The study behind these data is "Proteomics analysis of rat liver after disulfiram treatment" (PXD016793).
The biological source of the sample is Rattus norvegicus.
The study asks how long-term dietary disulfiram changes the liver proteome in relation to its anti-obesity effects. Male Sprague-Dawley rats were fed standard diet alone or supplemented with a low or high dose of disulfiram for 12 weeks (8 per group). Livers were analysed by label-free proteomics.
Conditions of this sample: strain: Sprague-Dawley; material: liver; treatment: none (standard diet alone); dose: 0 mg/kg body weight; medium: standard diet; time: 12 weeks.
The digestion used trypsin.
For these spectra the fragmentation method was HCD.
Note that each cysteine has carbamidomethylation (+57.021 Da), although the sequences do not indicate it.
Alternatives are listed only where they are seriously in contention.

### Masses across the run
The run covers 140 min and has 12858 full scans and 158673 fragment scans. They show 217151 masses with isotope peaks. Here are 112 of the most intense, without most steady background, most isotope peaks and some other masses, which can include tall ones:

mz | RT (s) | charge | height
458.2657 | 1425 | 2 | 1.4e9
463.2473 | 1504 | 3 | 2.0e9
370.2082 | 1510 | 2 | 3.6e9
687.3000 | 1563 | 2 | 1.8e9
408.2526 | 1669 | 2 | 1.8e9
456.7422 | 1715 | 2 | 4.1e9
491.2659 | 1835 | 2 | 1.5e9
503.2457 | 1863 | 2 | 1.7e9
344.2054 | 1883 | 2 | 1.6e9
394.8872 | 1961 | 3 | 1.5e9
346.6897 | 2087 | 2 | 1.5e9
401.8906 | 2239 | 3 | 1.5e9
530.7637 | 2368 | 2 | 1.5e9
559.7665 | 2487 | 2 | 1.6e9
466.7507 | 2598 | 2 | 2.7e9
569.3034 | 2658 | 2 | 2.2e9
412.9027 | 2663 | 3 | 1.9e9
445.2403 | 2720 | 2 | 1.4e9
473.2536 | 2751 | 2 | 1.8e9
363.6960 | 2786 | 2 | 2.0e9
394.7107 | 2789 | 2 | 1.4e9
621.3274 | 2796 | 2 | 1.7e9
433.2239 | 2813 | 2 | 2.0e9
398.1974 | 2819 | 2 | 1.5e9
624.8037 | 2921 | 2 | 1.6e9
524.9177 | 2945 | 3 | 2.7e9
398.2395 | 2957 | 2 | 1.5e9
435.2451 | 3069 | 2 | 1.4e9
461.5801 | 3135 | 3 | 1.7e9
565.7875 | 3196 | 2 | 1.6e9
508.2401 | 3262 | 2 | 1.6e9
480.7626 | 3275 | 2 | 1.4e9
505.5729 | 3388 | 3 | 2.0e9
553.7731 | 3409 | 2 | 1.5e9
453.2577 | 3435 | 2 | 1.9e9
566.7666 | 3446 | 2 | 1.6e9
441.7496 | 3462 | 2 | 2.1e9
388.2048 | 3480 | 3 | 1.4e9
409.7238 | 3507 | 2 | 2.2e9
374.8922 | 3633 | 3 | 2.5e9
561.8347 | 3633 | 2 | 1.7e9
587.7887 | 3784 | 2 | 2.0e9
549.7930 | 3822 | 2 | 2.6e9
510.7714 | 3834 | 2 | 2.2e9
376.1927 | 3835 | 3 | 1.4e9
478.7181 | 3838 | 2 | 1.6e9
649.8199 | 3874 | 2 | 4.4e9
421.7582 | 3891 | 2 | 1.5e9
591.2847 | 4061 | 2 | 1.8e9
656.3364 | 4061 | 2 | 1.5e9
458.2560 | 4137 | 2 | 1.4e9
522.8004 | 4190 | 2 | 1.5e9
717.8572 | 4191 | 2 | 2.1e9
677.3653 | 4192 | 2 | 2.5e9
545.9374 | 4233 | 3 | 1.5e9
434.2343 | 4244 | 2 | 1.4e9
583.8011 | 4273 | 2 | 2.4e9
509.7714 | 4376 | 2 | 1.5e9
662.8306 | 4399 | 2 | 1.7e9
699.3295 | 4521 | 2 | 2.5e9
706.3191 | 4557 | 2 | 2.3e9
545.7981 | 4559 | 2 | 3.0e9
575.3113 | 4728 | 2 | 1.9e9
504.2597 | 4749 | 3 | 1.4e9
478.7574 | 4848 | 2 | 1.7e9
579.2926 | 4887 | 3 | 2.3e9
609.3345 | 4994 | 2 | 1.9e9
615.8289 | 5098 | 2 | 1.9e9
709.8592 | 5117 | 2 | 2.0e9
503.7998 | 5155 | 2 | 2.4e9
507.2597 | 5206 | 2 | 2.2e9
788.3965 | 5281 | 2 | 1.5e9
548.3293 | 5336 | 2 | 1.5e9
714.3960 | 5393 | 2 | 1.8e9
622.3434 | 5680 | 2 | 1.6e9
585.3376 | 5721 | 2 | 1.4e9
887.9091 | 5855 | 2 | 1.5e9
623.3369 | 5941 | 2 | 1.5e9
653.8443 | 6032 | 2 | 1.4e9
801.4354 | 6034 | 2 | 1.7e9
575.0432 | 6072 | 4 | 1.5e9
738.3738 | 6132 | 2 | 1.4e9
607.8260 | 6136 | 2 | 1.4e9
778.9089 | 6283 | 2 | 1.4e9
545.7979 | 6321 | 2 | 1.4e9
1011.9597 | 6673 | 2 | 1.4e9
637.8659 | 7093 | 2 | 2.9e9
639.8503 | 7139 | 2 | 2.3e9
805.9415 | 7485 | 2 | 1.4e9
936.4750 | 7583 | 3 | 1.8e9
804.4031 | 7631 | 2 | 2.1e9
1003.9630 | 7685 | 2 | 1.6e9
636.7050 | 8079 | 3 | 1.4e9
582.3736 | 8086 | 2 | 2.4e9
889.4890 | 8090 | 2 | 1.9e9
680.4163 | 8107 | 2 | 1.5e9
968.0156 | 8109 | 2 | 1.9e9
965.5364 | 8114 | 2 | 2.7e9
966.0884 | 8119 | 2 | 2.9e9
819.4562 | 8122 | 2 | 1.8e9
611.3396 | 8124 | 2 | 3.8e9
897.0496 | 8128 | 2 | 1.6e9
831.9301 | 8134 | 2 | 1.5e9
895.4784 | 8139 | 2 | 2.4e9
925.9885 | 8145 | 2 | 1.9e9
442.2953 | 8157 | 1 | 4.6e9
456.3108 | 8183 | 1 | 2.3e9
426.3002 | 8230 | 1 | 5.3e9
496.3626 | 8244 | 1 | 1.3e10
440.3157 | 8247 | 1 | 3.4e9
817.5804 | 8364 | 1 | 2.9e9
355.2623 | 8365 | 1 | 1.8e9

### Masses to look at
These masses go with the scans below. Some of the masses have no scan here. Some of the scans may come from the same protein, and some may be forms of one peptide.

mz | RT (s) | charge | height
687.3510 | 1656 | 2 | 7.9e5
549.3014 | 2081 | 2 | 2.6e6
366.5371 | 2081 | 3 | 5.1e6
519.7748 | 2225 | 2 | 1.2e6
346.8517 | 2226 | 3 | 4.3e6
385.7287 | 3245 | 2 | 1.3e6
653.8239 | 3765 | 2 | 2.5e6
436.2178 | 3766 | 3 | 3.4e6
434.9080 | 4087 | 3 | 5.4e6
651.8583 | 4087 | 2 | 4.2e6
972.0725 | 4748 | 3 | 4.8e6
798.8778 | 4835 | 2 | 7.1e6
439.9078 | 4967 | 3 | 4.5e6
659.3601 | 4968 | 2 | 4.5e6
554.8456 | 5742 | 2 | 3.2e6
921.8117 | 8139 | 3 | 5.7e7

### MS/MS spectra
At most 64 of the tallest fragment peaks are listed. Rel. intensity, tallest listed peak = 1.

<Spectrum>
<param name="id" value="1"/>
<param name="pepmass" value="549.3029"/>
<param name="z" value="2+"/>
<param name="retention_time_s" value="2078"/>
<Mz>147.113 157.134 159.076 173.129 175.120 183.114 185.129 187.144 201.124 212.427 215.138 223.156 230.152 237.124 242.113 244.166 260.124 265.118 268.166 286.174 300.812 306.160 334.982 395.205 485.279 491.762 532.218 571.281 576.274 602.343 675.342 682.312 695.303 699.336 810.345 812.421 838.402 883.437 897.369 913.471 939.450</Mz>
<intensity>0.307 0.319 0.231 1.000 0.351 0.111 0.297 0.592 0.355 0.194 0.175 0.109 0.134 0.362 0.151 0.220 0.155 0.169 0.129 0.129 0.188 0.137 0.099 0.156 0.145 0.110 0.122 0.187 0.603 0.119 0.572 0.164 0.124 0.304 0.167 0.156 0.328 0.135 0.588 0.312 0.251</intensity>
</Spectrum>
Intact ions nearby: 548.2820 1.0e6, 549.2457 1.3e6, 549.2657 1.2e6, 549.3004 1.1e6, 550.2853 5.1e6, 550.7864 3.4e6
Assignments: {"147.113": "y1", "571.281": "y5", "699.336": "y6", "812.421": "y7", "913.471": "y8", "185.129": "b2", "286.174": "b3", "682.312": "y6-NH3", "268.166": "b3-H2O", "157.134": "a2"}
Plausible peptides:
- LATLQATHDK (0.99)
Source protein: Optineurin (Optn, Q8R5M4)
Probable second peptide in the scan: SATYVNTEGR, charge 2, m/z 549.27; its peaks: b2 159.076, y1 175.120, b3 260.124, y5 576.274, y6 675.342, y7 838.402, y8 939.450

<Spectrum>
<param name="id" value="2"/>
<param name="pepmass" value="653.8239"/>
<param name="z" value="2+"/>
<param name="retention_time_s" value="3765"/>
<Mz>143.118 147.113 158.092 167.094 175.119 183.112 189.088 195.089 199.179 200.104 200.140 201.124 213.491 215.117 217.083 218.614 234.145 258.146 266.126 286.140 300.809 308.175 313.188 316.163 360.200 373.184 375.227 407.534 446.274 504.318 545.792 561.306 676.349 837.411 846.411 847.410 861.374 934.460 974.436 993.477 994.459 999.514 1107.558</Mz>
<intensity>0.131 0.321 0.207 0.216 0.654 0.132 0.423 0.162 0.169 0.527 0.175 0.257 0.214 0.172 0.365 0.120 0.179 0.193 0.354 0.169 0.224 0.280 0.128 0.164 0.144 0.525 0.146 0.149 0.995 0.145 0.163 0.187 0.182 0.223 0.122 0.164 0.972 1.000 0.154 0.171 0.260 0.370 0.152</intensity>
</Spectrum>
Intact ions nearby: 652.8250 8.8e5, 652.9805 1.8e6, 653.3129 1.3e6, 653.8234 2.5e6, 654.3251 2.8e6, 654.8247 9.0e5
Assignments: {"175.119": "y1", "446.274": "y4", "561.306": "y5", "837.411": "y7", "934.460": "y8", "545.792": "y9(2+)", "217.083": "b2", "373.184": "b3", "861.374": "b7", "158.092": "y1-NH3", "215.117": "y2-NH3", "316.163": "y3-NH3", "189.088": "a2"}
Plausible peptides:
- SERPFEDITGR (0.99)
Source protein: Optineurin (Optn, Q8R5M4)

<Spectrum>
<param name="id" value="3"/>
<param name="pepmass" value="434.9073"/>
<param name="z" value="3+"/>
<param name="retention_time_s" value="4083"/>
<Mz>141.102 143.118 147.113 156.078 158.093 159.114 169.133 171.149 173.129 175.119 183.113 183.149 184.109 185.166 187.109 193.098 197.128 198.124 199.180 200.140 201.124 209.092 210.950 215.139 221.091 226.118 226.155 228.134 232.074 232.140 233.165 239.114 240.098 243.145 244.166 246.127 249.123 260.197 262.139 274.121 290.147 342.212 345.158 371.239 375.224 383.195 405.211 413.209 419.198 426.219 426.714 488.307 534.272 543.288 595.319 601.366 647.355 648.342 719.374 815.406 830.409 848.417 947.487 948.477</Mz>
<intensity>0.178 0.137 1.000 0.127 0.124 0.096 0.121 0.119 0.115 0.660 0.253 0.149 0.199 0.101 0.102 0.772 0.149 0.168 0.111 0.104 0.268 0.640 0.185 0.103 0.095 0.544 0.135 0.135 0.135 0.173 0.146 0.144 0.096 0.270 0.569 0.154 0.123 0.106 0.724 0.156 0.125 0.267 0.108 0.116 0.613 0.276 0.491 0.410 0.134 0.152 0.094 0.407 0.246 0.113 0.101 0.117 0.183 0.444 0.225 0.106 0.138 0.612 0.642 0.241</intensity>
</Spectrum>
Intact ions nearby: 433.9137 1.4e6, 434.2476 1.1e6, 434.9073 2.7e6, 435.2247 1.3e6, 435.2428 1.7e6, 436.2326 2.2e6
Assignments: {"147.113": "y1", "262.139": "y2", "375.224": "y3", "488.307": "y4", "648.342": "y5", "719.374": "y6", "848.417": "y7", "947.487": "y8", "595.319": "y10(2+)", "228.134": "b2", "815.406": "b7", "830.409": "y7-H2O", "200.140": "a2", "342.212": "internal NKV", "345.158": "internal ACL"}
Plausible peptides:
- LNKVEACLLDK (0.99)
Source protein: Gamma-interferon-inducible lysosomal thiol reductase (Ifi30, Q499T2)

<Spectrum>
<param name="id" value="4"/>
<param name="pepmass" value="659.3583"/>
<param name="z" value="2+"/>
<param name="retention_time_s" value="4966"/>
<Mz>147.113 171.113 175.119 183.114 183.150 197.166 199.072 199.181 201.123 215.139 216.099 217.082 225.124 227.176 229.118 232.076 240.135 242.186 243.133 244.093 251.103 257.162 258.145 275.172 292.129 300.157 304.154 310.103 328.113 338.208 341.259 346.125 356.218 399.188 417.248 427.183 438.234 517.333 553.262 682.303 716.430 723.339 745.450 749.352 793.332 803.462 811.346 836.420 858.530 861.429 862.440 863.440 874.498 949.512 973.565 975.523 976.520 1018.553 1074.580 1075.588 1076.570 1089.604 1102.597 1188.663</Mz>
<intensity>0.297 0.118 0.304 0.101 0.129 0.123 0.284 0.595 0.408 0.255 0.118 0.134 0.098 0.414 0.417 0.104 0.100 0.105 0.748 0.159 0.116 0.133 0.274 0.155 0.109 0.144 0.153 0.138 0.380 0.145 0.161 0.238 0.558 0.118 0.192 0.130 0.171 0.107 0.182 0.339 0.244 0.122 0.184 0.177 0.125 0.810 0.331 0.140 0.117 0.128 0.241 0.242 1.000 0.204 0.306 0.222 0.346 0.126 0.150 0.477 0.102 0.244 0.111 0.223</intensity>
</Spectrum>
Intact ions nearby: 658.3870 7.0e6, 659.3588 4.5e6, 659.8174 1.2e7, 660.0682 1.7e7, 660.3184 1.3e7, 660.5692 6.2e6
Assignments: {"147.113": "y1", "517.333": "y4", "745.450": "y6", "858.530": "y7", "1018.553": "y8", "1089.604": "y9", "229.118": "b2", "300.157": "b3", "258.145": "y2-H2O", "201.123": "a2"}
Plausible peptides:
- VEACLLDKLEK (0.99)
Source protein: Gamma-interferon-inducible lysosomal thiol reductase (Ifi30, Q499T2)
Probable second peptide in the scan: LLTQHENIKNEIDNYEEDYQK, charge 4, m/z 659.82; its peaks: b2 227.176, y2 275.172, y3 438.234, y4 553.262, y5 682.303, y6 811.346, b7 836.420, b8 949.512

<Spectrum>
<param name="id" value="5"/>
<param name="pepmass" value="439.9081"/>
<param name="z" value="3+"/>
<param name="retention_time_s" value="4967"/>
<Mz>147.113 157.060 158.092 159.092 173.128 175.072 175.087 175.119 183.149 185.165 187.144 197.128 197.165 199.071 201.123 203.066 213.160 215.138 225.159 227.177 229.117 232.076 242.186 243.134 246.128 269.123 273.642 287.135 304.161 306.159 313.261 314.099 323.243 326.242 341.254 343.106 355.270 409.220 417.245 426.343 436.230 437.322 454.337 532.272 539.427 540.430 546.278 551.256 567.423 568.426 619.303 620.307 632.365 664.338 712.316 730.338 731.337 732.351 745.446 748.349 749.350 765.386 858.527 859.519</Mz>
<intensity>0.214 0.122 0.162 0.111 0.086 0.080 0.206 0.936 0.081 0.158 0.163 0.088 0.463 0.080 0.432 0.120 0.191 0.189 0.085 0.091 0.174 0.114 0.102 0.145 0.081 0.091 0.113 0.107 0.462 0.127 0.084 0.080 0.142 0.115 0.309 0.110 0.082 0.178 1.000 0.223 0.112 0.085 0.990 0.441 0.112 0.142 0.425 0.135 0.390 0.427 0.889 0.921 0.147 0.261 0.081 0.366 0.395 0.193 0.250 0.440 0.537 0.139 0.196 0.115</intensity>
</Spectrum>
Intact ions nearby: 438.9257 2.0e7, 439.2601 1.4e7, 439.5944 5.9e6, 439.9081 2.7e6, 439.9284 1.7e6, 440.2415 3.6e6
Same neutral mass as scan 4, in a different charge state and at about the same time. The peaks in common include that scan's b2, y1, y6 and y7.
Assignments: {"147.113": "y1", "632.365": "y5", "745.446": "y6", "858.527": "y7", "229.117": "b2", "201.123": "a2"}
Plausible peptides:
- VEACLLDKLEK (0.90)
Source protein: Gamma-interferon-inducible lysosomal thiol reductase (Ifi30, Q499T2)

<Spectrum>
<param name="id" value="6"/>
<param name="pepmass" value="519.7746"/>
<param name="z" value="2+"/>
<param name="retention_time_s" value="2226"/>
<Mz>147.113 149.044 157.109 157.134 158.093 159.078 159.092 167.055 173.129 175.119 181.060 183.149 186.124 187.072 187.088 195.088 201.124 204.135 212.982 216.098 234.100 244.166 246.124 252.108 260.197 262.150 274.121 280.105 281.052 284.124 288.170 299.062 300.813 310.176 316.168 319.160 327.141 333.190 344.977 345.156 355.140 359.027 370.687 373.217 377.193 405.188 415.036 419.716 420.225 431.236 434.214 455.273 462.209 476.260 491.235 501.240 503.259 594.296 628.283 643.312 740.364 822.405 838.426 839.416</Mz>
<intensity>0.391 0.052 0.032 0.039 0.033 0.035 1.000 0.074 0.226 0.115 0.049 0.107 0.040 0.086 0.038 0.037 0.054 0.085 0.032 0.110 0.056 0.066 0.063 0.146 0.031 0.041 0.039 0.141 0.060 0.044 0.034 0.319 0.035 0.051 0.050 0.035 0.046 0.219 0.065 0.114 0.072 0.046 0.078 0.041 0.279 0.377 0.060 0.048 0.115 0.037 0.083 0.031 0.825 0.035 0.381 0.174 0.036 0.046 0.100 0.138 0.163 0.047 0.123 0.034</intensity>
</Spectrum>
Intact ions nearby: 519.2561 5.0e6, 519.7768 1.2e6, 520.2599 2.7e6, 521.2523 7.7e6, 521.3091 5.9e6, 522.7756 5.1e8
Assignments: {"147.113": "y1", "244.166": "y2", "491.235": "y4", "628.283": "y5", "838.426": "y7", "419.716": "y7(2+)", "476.260": "y8(2+)", "201.124": "b2", "173.129": "a2"}
Plausible peptides:
- SIPIHSCPK (0.95)
Source protein: Optineurin (Optn, Q8R5M4)

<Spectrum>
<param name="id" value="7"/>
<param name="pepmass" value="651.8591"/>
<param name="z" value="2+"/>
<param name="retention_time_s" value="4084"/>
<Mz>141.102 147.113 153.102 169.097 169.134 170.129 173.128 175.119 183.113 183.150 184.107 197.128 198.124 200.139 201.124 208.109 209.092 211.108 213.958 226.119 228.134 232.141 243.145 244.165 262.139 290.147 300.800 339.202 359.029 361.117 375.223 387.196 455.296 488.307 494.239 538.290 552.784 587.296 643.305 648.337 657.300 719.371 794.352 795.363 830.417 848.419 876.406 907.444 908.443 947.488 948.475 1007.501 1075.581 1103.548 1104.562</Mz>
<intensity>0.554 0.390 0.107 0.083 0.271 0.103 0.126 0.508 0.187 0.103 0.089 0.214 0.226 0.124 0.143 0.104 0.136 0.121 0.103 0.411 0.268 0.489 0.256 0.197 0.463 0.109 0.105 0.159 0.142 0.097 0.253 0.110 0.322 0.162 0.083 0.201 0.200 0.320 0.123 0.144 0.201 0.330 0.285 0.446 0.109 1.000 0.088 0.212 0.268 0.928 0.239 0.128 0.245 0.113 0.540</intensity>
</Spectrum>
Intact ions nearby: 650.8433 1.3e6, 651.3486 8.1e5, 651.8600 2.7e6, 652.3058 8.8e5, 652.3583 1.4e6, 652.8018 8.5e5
Same neutral mass as scan 3, at another charge and at about the same time. The peaks in common include scan 3's y1, y2, y3, y4, y5, y6, y7 and y8.
Assignments: {"147.113": "y1", "262.139": "y2", "375.223": "y3", "488.307": "y4", "648.337": "y5", "719.371": "y6", "848.419": "y7", "947.488": "y8", "1075.581": "y9", "538.290": "y9(2+)", "228.134": "b2", "455.296": "b4", "211.108": "b2-NH3", "339.202": "b3-NH3", "200.139": "a2", "361.117": "internal EAC"}
Plausible peptides:
- LNKVEACLLDK (0.99)
Source protein: Gamma-interferon-inducible lysosomal thiol reductase (Ifi30, Q499T2)

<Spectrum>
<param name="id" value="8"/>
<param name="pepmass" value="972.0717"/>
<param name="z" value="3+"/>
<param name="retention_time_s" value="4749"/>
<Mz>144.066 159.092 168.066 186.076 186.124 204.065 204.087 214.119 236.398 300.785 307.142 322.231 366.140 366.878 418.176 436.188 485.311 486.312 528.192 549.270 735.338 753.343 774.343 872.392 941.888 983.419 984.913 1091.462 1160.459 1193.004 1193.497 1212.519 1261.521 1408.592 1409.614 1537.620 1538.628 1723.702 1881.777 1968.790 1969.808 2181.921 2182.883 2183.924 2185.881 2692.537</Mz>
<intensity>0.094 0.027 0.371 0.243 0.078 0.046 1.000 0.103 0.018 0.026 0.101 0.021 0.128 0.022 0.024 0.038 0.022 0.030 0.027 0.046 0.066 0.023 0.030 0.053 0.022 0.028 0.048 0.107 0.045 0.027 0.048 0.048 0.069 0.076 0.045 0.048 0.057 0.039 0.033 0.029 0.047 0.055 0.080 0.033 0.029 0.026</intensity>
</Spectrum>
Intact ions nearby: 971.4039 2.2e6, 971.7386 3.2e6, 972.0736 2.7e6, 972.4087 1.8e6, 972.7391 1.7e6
Assignments: {"307.142": "y2", "436.188": "y3", "549.270": "y4", "735.338": "y6", "872.392": "y7", "1160.459": "y9", "1261.521": "y10", "1408.592": "y11", "1537.620": "y12", "1723.702": "y13", "1881.777": "y15", "1968.790": "y16", "984.913": "y16(2+)", "214.119": "b2", "774.343": "b7", "418.176": "y3-H2O", "983.419": "y8-NH3", "186.124": "a2", "144.066": "HexNAc fragment", "168.066": "HexNAc-2H2O", "186.076": "HexNAc-H2O", "204.087": "HexNAc", "366.140": "HexHexNAc", "528.192": "Hex2HexNAc", "1091.462": "Y0(2+)", "1193.004": "Y1(2+)", "2181.921": "Y0", "159.092": "immonium W", "1193.497": "Y1(2+) isotope", "1538.628": "y12 isotope", "1969.808": "y16 isotope"}
Plausible peptides:
- N[Glycan:HexNAc2Hex2]VSGTWEFTCQHGELECK picked at isotope +2 (0.90)
Source protein: Gamma-interferon-inducible lysosomal thiol reductase (Ifi30, Q499T2)

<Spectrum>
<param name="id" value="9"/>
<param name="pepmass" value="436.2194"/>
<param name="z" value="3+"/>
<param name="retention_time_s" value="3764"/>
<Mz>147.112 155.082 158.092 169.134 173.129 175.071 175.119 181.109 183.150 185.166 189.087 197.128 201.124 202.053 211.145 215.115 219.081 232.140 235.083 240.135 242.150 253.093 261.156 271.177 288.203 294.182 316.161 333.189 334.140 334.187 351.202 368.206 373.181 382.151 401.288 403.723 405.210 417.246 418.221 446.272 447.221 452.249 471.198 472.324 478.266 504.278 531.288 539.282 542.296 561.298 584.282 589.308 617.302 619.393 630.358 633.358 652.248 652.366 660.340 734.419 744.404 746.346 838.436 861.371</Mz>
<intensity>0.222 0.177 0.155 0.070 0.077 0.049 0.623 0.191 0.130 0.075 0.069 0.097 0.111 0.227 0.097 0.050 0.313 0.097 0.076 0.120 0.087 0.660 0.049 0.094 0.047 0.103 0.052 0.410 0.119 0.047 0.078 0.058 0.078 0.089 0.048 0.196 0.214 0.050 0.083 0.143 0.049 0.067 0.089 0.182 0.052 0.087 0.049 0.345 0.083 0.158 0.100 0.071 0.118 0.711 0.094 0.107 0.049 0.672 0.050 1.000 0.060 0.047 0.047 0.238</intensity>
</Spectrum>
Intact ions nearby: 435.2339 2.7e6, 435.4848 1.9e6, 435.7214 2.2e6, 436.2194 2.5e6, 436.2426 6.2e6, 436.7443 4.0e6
Same neutral mass as scan 2, in a different charge state and at about the same time. Shared peaks include that scan's b3, b7, y1, y4 and y5.
Assignments: {"175.119": "y1", "232.140": "y2", "333.189": "y3", "446.272": "y4", "561.298": "y5", "373.181": "b3", "617.302": "b5", "746.346": "b6", "861.371": "b7", "158.092": "y1-NH3", "215.115": "y2-NH3", "316.161": "y3-NH3", "189.087": "a2", "589.308": "a5"}
Plausible peptides:
- SERPFEDITGR (0.99)
Source protein: Optineurin (Optn, Q8R5M4)
Probable second peptide in the scan: AM[Oxidation]LSTGFK, charge 2, m/z 435.72; its peaks: y1 147.112, b2 219.081, y2 294.182, y3 351.202, y4 452.249, y5 539.282, y6 652.366

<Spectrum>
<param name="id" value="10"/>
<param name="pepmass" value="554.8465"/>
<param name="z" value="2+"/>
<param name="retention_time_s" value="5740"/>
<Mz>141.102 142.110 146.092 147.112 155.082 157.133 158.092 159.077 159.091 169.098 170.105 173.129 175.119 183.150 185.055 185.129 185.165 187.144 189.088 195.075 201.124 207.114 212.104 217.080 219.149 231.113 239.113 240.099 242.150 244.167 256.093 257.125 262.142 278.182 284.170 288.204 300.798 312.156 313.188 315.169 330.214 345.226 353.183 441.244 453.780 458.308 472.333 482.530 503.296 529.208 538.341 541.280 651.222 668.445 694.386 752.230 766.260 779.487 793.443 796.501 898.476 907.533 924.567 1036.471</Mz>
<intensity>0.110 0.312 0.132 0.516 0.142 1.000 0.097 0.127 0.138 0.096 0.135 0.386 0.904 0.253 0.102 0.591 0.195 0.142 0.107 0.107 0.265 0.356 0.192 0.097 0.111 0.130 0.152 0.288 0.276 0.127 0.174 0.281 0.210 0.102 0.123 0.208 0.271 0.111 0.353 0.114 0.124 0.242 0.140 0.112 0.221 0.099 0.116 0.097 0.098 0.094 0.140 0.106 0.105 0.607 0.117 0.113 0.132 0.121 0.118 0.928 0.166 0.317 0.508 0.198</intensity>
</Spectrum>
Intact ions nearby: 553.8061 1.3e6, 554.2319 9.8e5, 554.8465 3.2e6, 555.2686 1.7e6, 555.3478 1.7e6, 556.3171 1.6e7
Assignments: {"175.119": "y1", "345.226": "y3", "458.308": "y4", "278.182": "y5(2+)", "668.445": "y6", "796.501": "y7", "924.567": "y8", "185.129": "b2", "313.188": "b3", "441.244": "b4", "158.092": "y1-NH3", "538.341": "y5-NH3", "779.487": "y7-NH3", "907.533": "y8-NH3", "157.133": "a2", "242.150": "internal LQ", "257.125": "internal QQ"}
Plausible peptides:
- ALQQLPLAVR (0.99)
Source protein: Apoptosis, caspase activation inhibitor (Predicted), isoform CRA_a (Aven, A6HP55)

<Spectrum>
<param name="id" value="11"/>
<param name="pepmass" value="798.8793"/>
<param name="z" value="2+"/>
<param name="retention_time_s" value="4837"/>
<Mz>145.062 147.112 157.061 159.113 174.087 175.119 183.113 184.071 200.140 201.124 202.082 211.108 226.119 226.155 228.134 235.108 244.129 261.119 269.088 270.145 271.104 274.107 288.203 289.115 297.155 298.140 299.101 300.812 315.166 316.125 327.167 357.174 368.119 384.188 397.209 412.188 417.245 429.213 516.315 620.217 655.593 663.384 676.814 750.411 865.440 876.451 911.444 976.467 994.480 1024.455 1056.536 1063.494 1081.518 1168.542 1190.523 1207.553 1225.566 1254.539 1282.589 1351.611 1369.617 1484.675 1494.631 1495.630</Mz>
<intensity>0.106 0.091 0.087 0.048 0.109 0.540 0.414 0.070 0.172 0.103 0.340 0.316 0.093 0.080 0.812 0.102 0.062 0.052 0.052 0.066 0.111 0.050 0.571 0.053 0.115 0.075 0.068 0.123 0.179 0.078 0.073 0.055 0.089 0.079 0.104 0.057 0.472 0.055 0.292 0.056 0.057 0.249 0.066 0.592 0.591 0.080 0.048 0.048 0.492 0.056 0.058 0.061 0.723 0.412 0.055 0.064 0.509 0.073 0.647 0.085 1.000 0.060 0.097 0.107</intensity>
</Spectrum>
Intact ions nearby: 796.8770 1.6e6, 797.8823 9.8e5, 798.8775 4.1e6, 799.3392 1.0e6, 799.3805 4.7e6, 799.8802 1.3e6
Assignments: {"175.119": "y1", "288.203": "y2", "417.245": "y3", "516.315": "y4", "663.384": "y5", "750.411": "y6", "865.440": "y7", "994.480": "y8", "1081.518": "y9", "1168.542": "y10", "1225.566": "y11", "1282.589": "y12", "1369.617": "y13", "228.134": "b2", "315.166": "b3", "429.213": "b5", "976.467": "y8-H2O", "1063.494": "y9-H2O", "1207.553": "y11-H2O", "1351.611": "y13-H2O", "211.108": "b2-NH3", "297.155": "b3-H2O", "298.140": "b3-NH3", "412.188": "b5-NH3", "200.140": "a2", "145.062": "internal SG", "174.087": "internal NS-CO", "184.071": "internal NS-H2O", "202.082": "internal NS", "235.108": "internal SF", "289.115": "internal SGGS", "316.125": "internal NSGG"}
Plausible peptides:
- LNSGGSSEDSFVEIR (0.99)
Source protein: Optineurin (Optn, Q8R5M4)

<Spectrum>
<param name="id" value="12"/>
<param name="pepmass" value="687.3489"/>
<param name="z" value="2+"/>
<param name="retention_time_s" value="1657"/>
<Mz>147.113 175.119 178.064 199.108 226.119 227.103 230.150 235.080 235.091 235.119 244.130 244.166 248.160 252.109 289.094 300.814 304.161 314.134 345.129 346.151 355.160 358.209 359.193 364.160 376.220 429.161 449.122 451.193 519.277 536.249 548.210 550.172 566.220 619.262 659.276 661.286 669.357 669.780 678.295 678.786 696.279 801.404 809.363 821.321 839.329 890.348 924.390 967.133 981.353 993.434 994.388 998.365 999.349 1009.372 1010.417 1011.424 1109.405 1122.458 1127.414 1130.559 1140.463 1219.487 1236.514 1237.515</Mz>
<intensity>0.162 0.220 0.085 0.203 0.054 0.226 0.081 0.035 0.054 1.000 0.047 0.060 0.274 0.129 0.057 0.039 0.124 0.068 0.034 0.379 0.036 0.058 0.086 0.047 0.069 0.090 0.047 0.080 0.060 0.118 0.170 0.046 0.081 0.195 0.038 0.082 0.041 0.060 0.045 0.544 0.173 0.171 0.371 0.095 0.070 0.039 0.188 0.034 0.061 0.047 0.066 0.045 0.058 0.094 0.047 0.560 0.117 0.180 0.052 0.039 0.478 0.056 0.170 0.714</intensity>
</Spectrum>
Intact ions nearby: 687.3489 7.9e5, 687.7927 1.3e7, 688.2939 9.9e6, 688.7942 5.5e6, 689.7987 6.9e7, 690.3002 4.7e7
Assignments: {"147.113": "y1", "519.277": "y5", "801.404": "y8", "1130.559": "y11", "244.130": "b2", "226.119": "b2-H2O", "227.103": "b2-NH3"}
Plausible peptides:
- DKTVEPGQPSTSK (0.85)
Source protein: Apoptosis, caspase activation inhibitor (Predicted), isoform CRA_a (Aven, A6HP55)

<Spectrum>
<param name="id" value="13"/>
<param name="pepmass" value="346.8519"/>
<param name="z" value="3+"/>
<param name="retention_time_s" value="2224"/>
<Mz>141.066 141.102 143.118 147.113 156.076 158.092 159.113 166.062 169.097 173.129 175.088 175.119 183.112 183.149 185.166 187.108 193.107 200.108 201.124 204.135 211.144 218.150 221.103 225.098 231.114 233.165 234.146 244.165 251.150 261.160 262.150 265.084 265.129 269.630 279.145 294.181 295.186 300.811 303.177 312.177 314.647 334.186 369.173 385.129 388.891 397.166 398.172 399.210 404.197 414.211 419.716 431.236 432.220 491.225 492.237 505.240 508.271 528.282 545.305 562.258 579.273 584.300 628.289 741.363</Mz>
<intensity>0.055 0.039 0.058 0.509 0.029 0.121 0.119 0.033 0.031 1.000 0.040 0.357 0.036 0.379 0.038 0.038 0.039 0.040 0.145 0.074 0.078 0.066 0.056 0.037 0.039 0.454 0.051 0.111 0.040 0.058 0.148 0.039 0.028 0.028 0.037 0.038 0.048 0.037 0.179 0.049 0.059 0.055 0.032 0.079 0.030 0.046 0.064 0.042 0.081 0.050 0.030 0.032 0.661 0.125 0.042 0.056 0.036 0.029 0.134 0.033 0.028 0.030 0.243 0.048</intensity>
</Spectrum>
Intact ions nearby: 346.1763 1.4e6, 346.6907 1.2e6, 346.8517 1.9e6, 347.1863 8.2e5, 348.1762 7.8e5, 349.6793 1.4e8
Same neutral mass as scan 6, at another charge and at about the same time. Recurring here: scan 6's b2, y1, y2, y4, y5 and y7(2+).
Assignments: {"147.113": "y1", "244.165": "y2", "404.197": "y3", "491.225": "y4", "628.289": "y5", "314.647": "y5(2+)", "741.363": "y6", "419.716": "y7(2+)", "201.124": "b2", "183.112": "b2-H2O", "173.129": "a2", "385.129": "internal HSC"}
Plausible peptides:
- SIPIHSCPK (0.99)
Source protein: Optineurin (Optn, Q8R5M4)

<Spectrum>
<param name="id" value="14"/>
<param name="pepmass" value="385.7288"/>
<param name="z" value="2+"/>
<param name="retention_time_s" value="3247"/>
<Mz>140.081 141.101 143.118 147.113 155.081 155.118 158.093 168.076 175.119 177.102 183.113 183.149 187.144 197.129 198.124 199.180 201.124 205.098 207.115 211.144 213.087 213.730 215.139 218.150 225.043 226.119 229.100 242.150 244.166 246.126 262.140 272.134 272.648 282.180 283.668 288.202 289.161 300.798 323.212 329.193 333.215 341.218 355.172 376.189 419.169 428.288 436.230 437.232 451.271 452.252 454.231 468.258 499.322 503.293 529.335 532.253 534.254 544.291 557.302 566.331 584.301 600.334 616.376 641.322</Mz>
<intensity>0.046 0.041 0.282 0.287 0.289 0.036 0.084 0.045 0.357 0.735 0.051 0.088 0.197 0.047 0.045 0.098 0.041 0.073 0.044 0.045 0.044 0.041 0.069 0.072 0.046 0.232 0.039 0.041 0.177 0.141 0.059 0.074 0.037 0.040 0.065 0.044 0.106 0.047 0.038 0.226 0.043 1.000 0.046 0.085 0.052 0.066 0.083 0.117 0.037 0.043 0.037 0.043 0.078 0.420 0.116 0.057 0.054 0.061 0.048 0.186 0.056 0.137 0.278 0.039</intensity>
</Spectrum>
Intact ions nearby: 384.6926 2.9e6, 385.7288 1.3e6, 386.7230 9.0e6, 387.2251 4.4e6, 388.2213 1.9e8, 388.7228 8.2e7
Assignments: {"175.119": "y1", "288.202": "y2", "503.293": "y4", "616.376": "y5", "155.081": "b2", "158.093": "y1-NH3"}
Plausible peptides:
- GPLSQLR (0.50)
- PGLASGLR (0.10)
Source protein: Apoptosis, caspase activation inhibitor (Predicted), isoform CRA_a (Aven, A6HP55), if the peptide is right

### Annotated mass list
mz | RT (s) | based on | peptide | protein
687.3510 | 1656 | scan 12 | DKTVEPGQPSTSK | Aven
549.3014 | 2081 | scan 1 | LATLQATHDK | Optn
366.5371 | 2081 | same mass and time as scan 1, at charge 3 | LATLQATHDK | Optn
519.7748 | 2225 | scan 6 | SIPIHSCPK | Optn
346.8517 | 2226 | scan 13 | SIPIHSCPK | Optn
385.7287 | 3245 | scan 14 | GPLSQLR (only a guess) | Aven, if the peptide is right
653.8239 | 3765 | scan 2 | SERPFEDITGR | Optn
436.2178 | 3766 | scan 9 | SERPFEDITGR | Optn
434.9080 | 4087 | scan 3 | LNKVEACLLDK | Ifi30
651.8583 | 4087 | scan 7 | LNKVEACLLDK | Ifi30
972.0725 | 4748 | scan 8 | N[Glycan:HexNAc2Hex2]VSGTWEFTCQHGELECK picked at isotope +2 | Ifi30
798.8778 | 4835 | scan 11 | LNSGGSSEDSFVEIR | Optn
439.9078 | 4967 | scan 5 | VEACLLDKLEK | Ifi30
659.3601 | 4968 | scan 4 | VEACLLDKLEK | Ifi30
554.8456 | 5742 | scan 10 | ALQQLPLAVR | Aven
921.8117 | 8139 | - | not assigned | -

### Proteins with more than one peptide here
- Scans 1, 2, 6, 9, 11 and 13: 4 peptides of Optineurin (Optn, Q8R5M4). These scans cover residues 118-128, 179-193, 390-399 and 557-565 of its 585 residues.
- Scans 3, 4, 5, 7 and 8: 3 peptides of Gamma-interferon-inducible lysosomal thiol reductase (Ifi30, Q499T2). These scans cover residues 105-136 of its 248 residues.
- Scans 10 and 12: 2 peptides of Apoptosis, caspase activation inhibitor (Predicted), isoform CRA_a (Aven, A6HP55). These scans cover residues 174-183 and 314-326 of its 342 residues. Scan 14 may belong here too.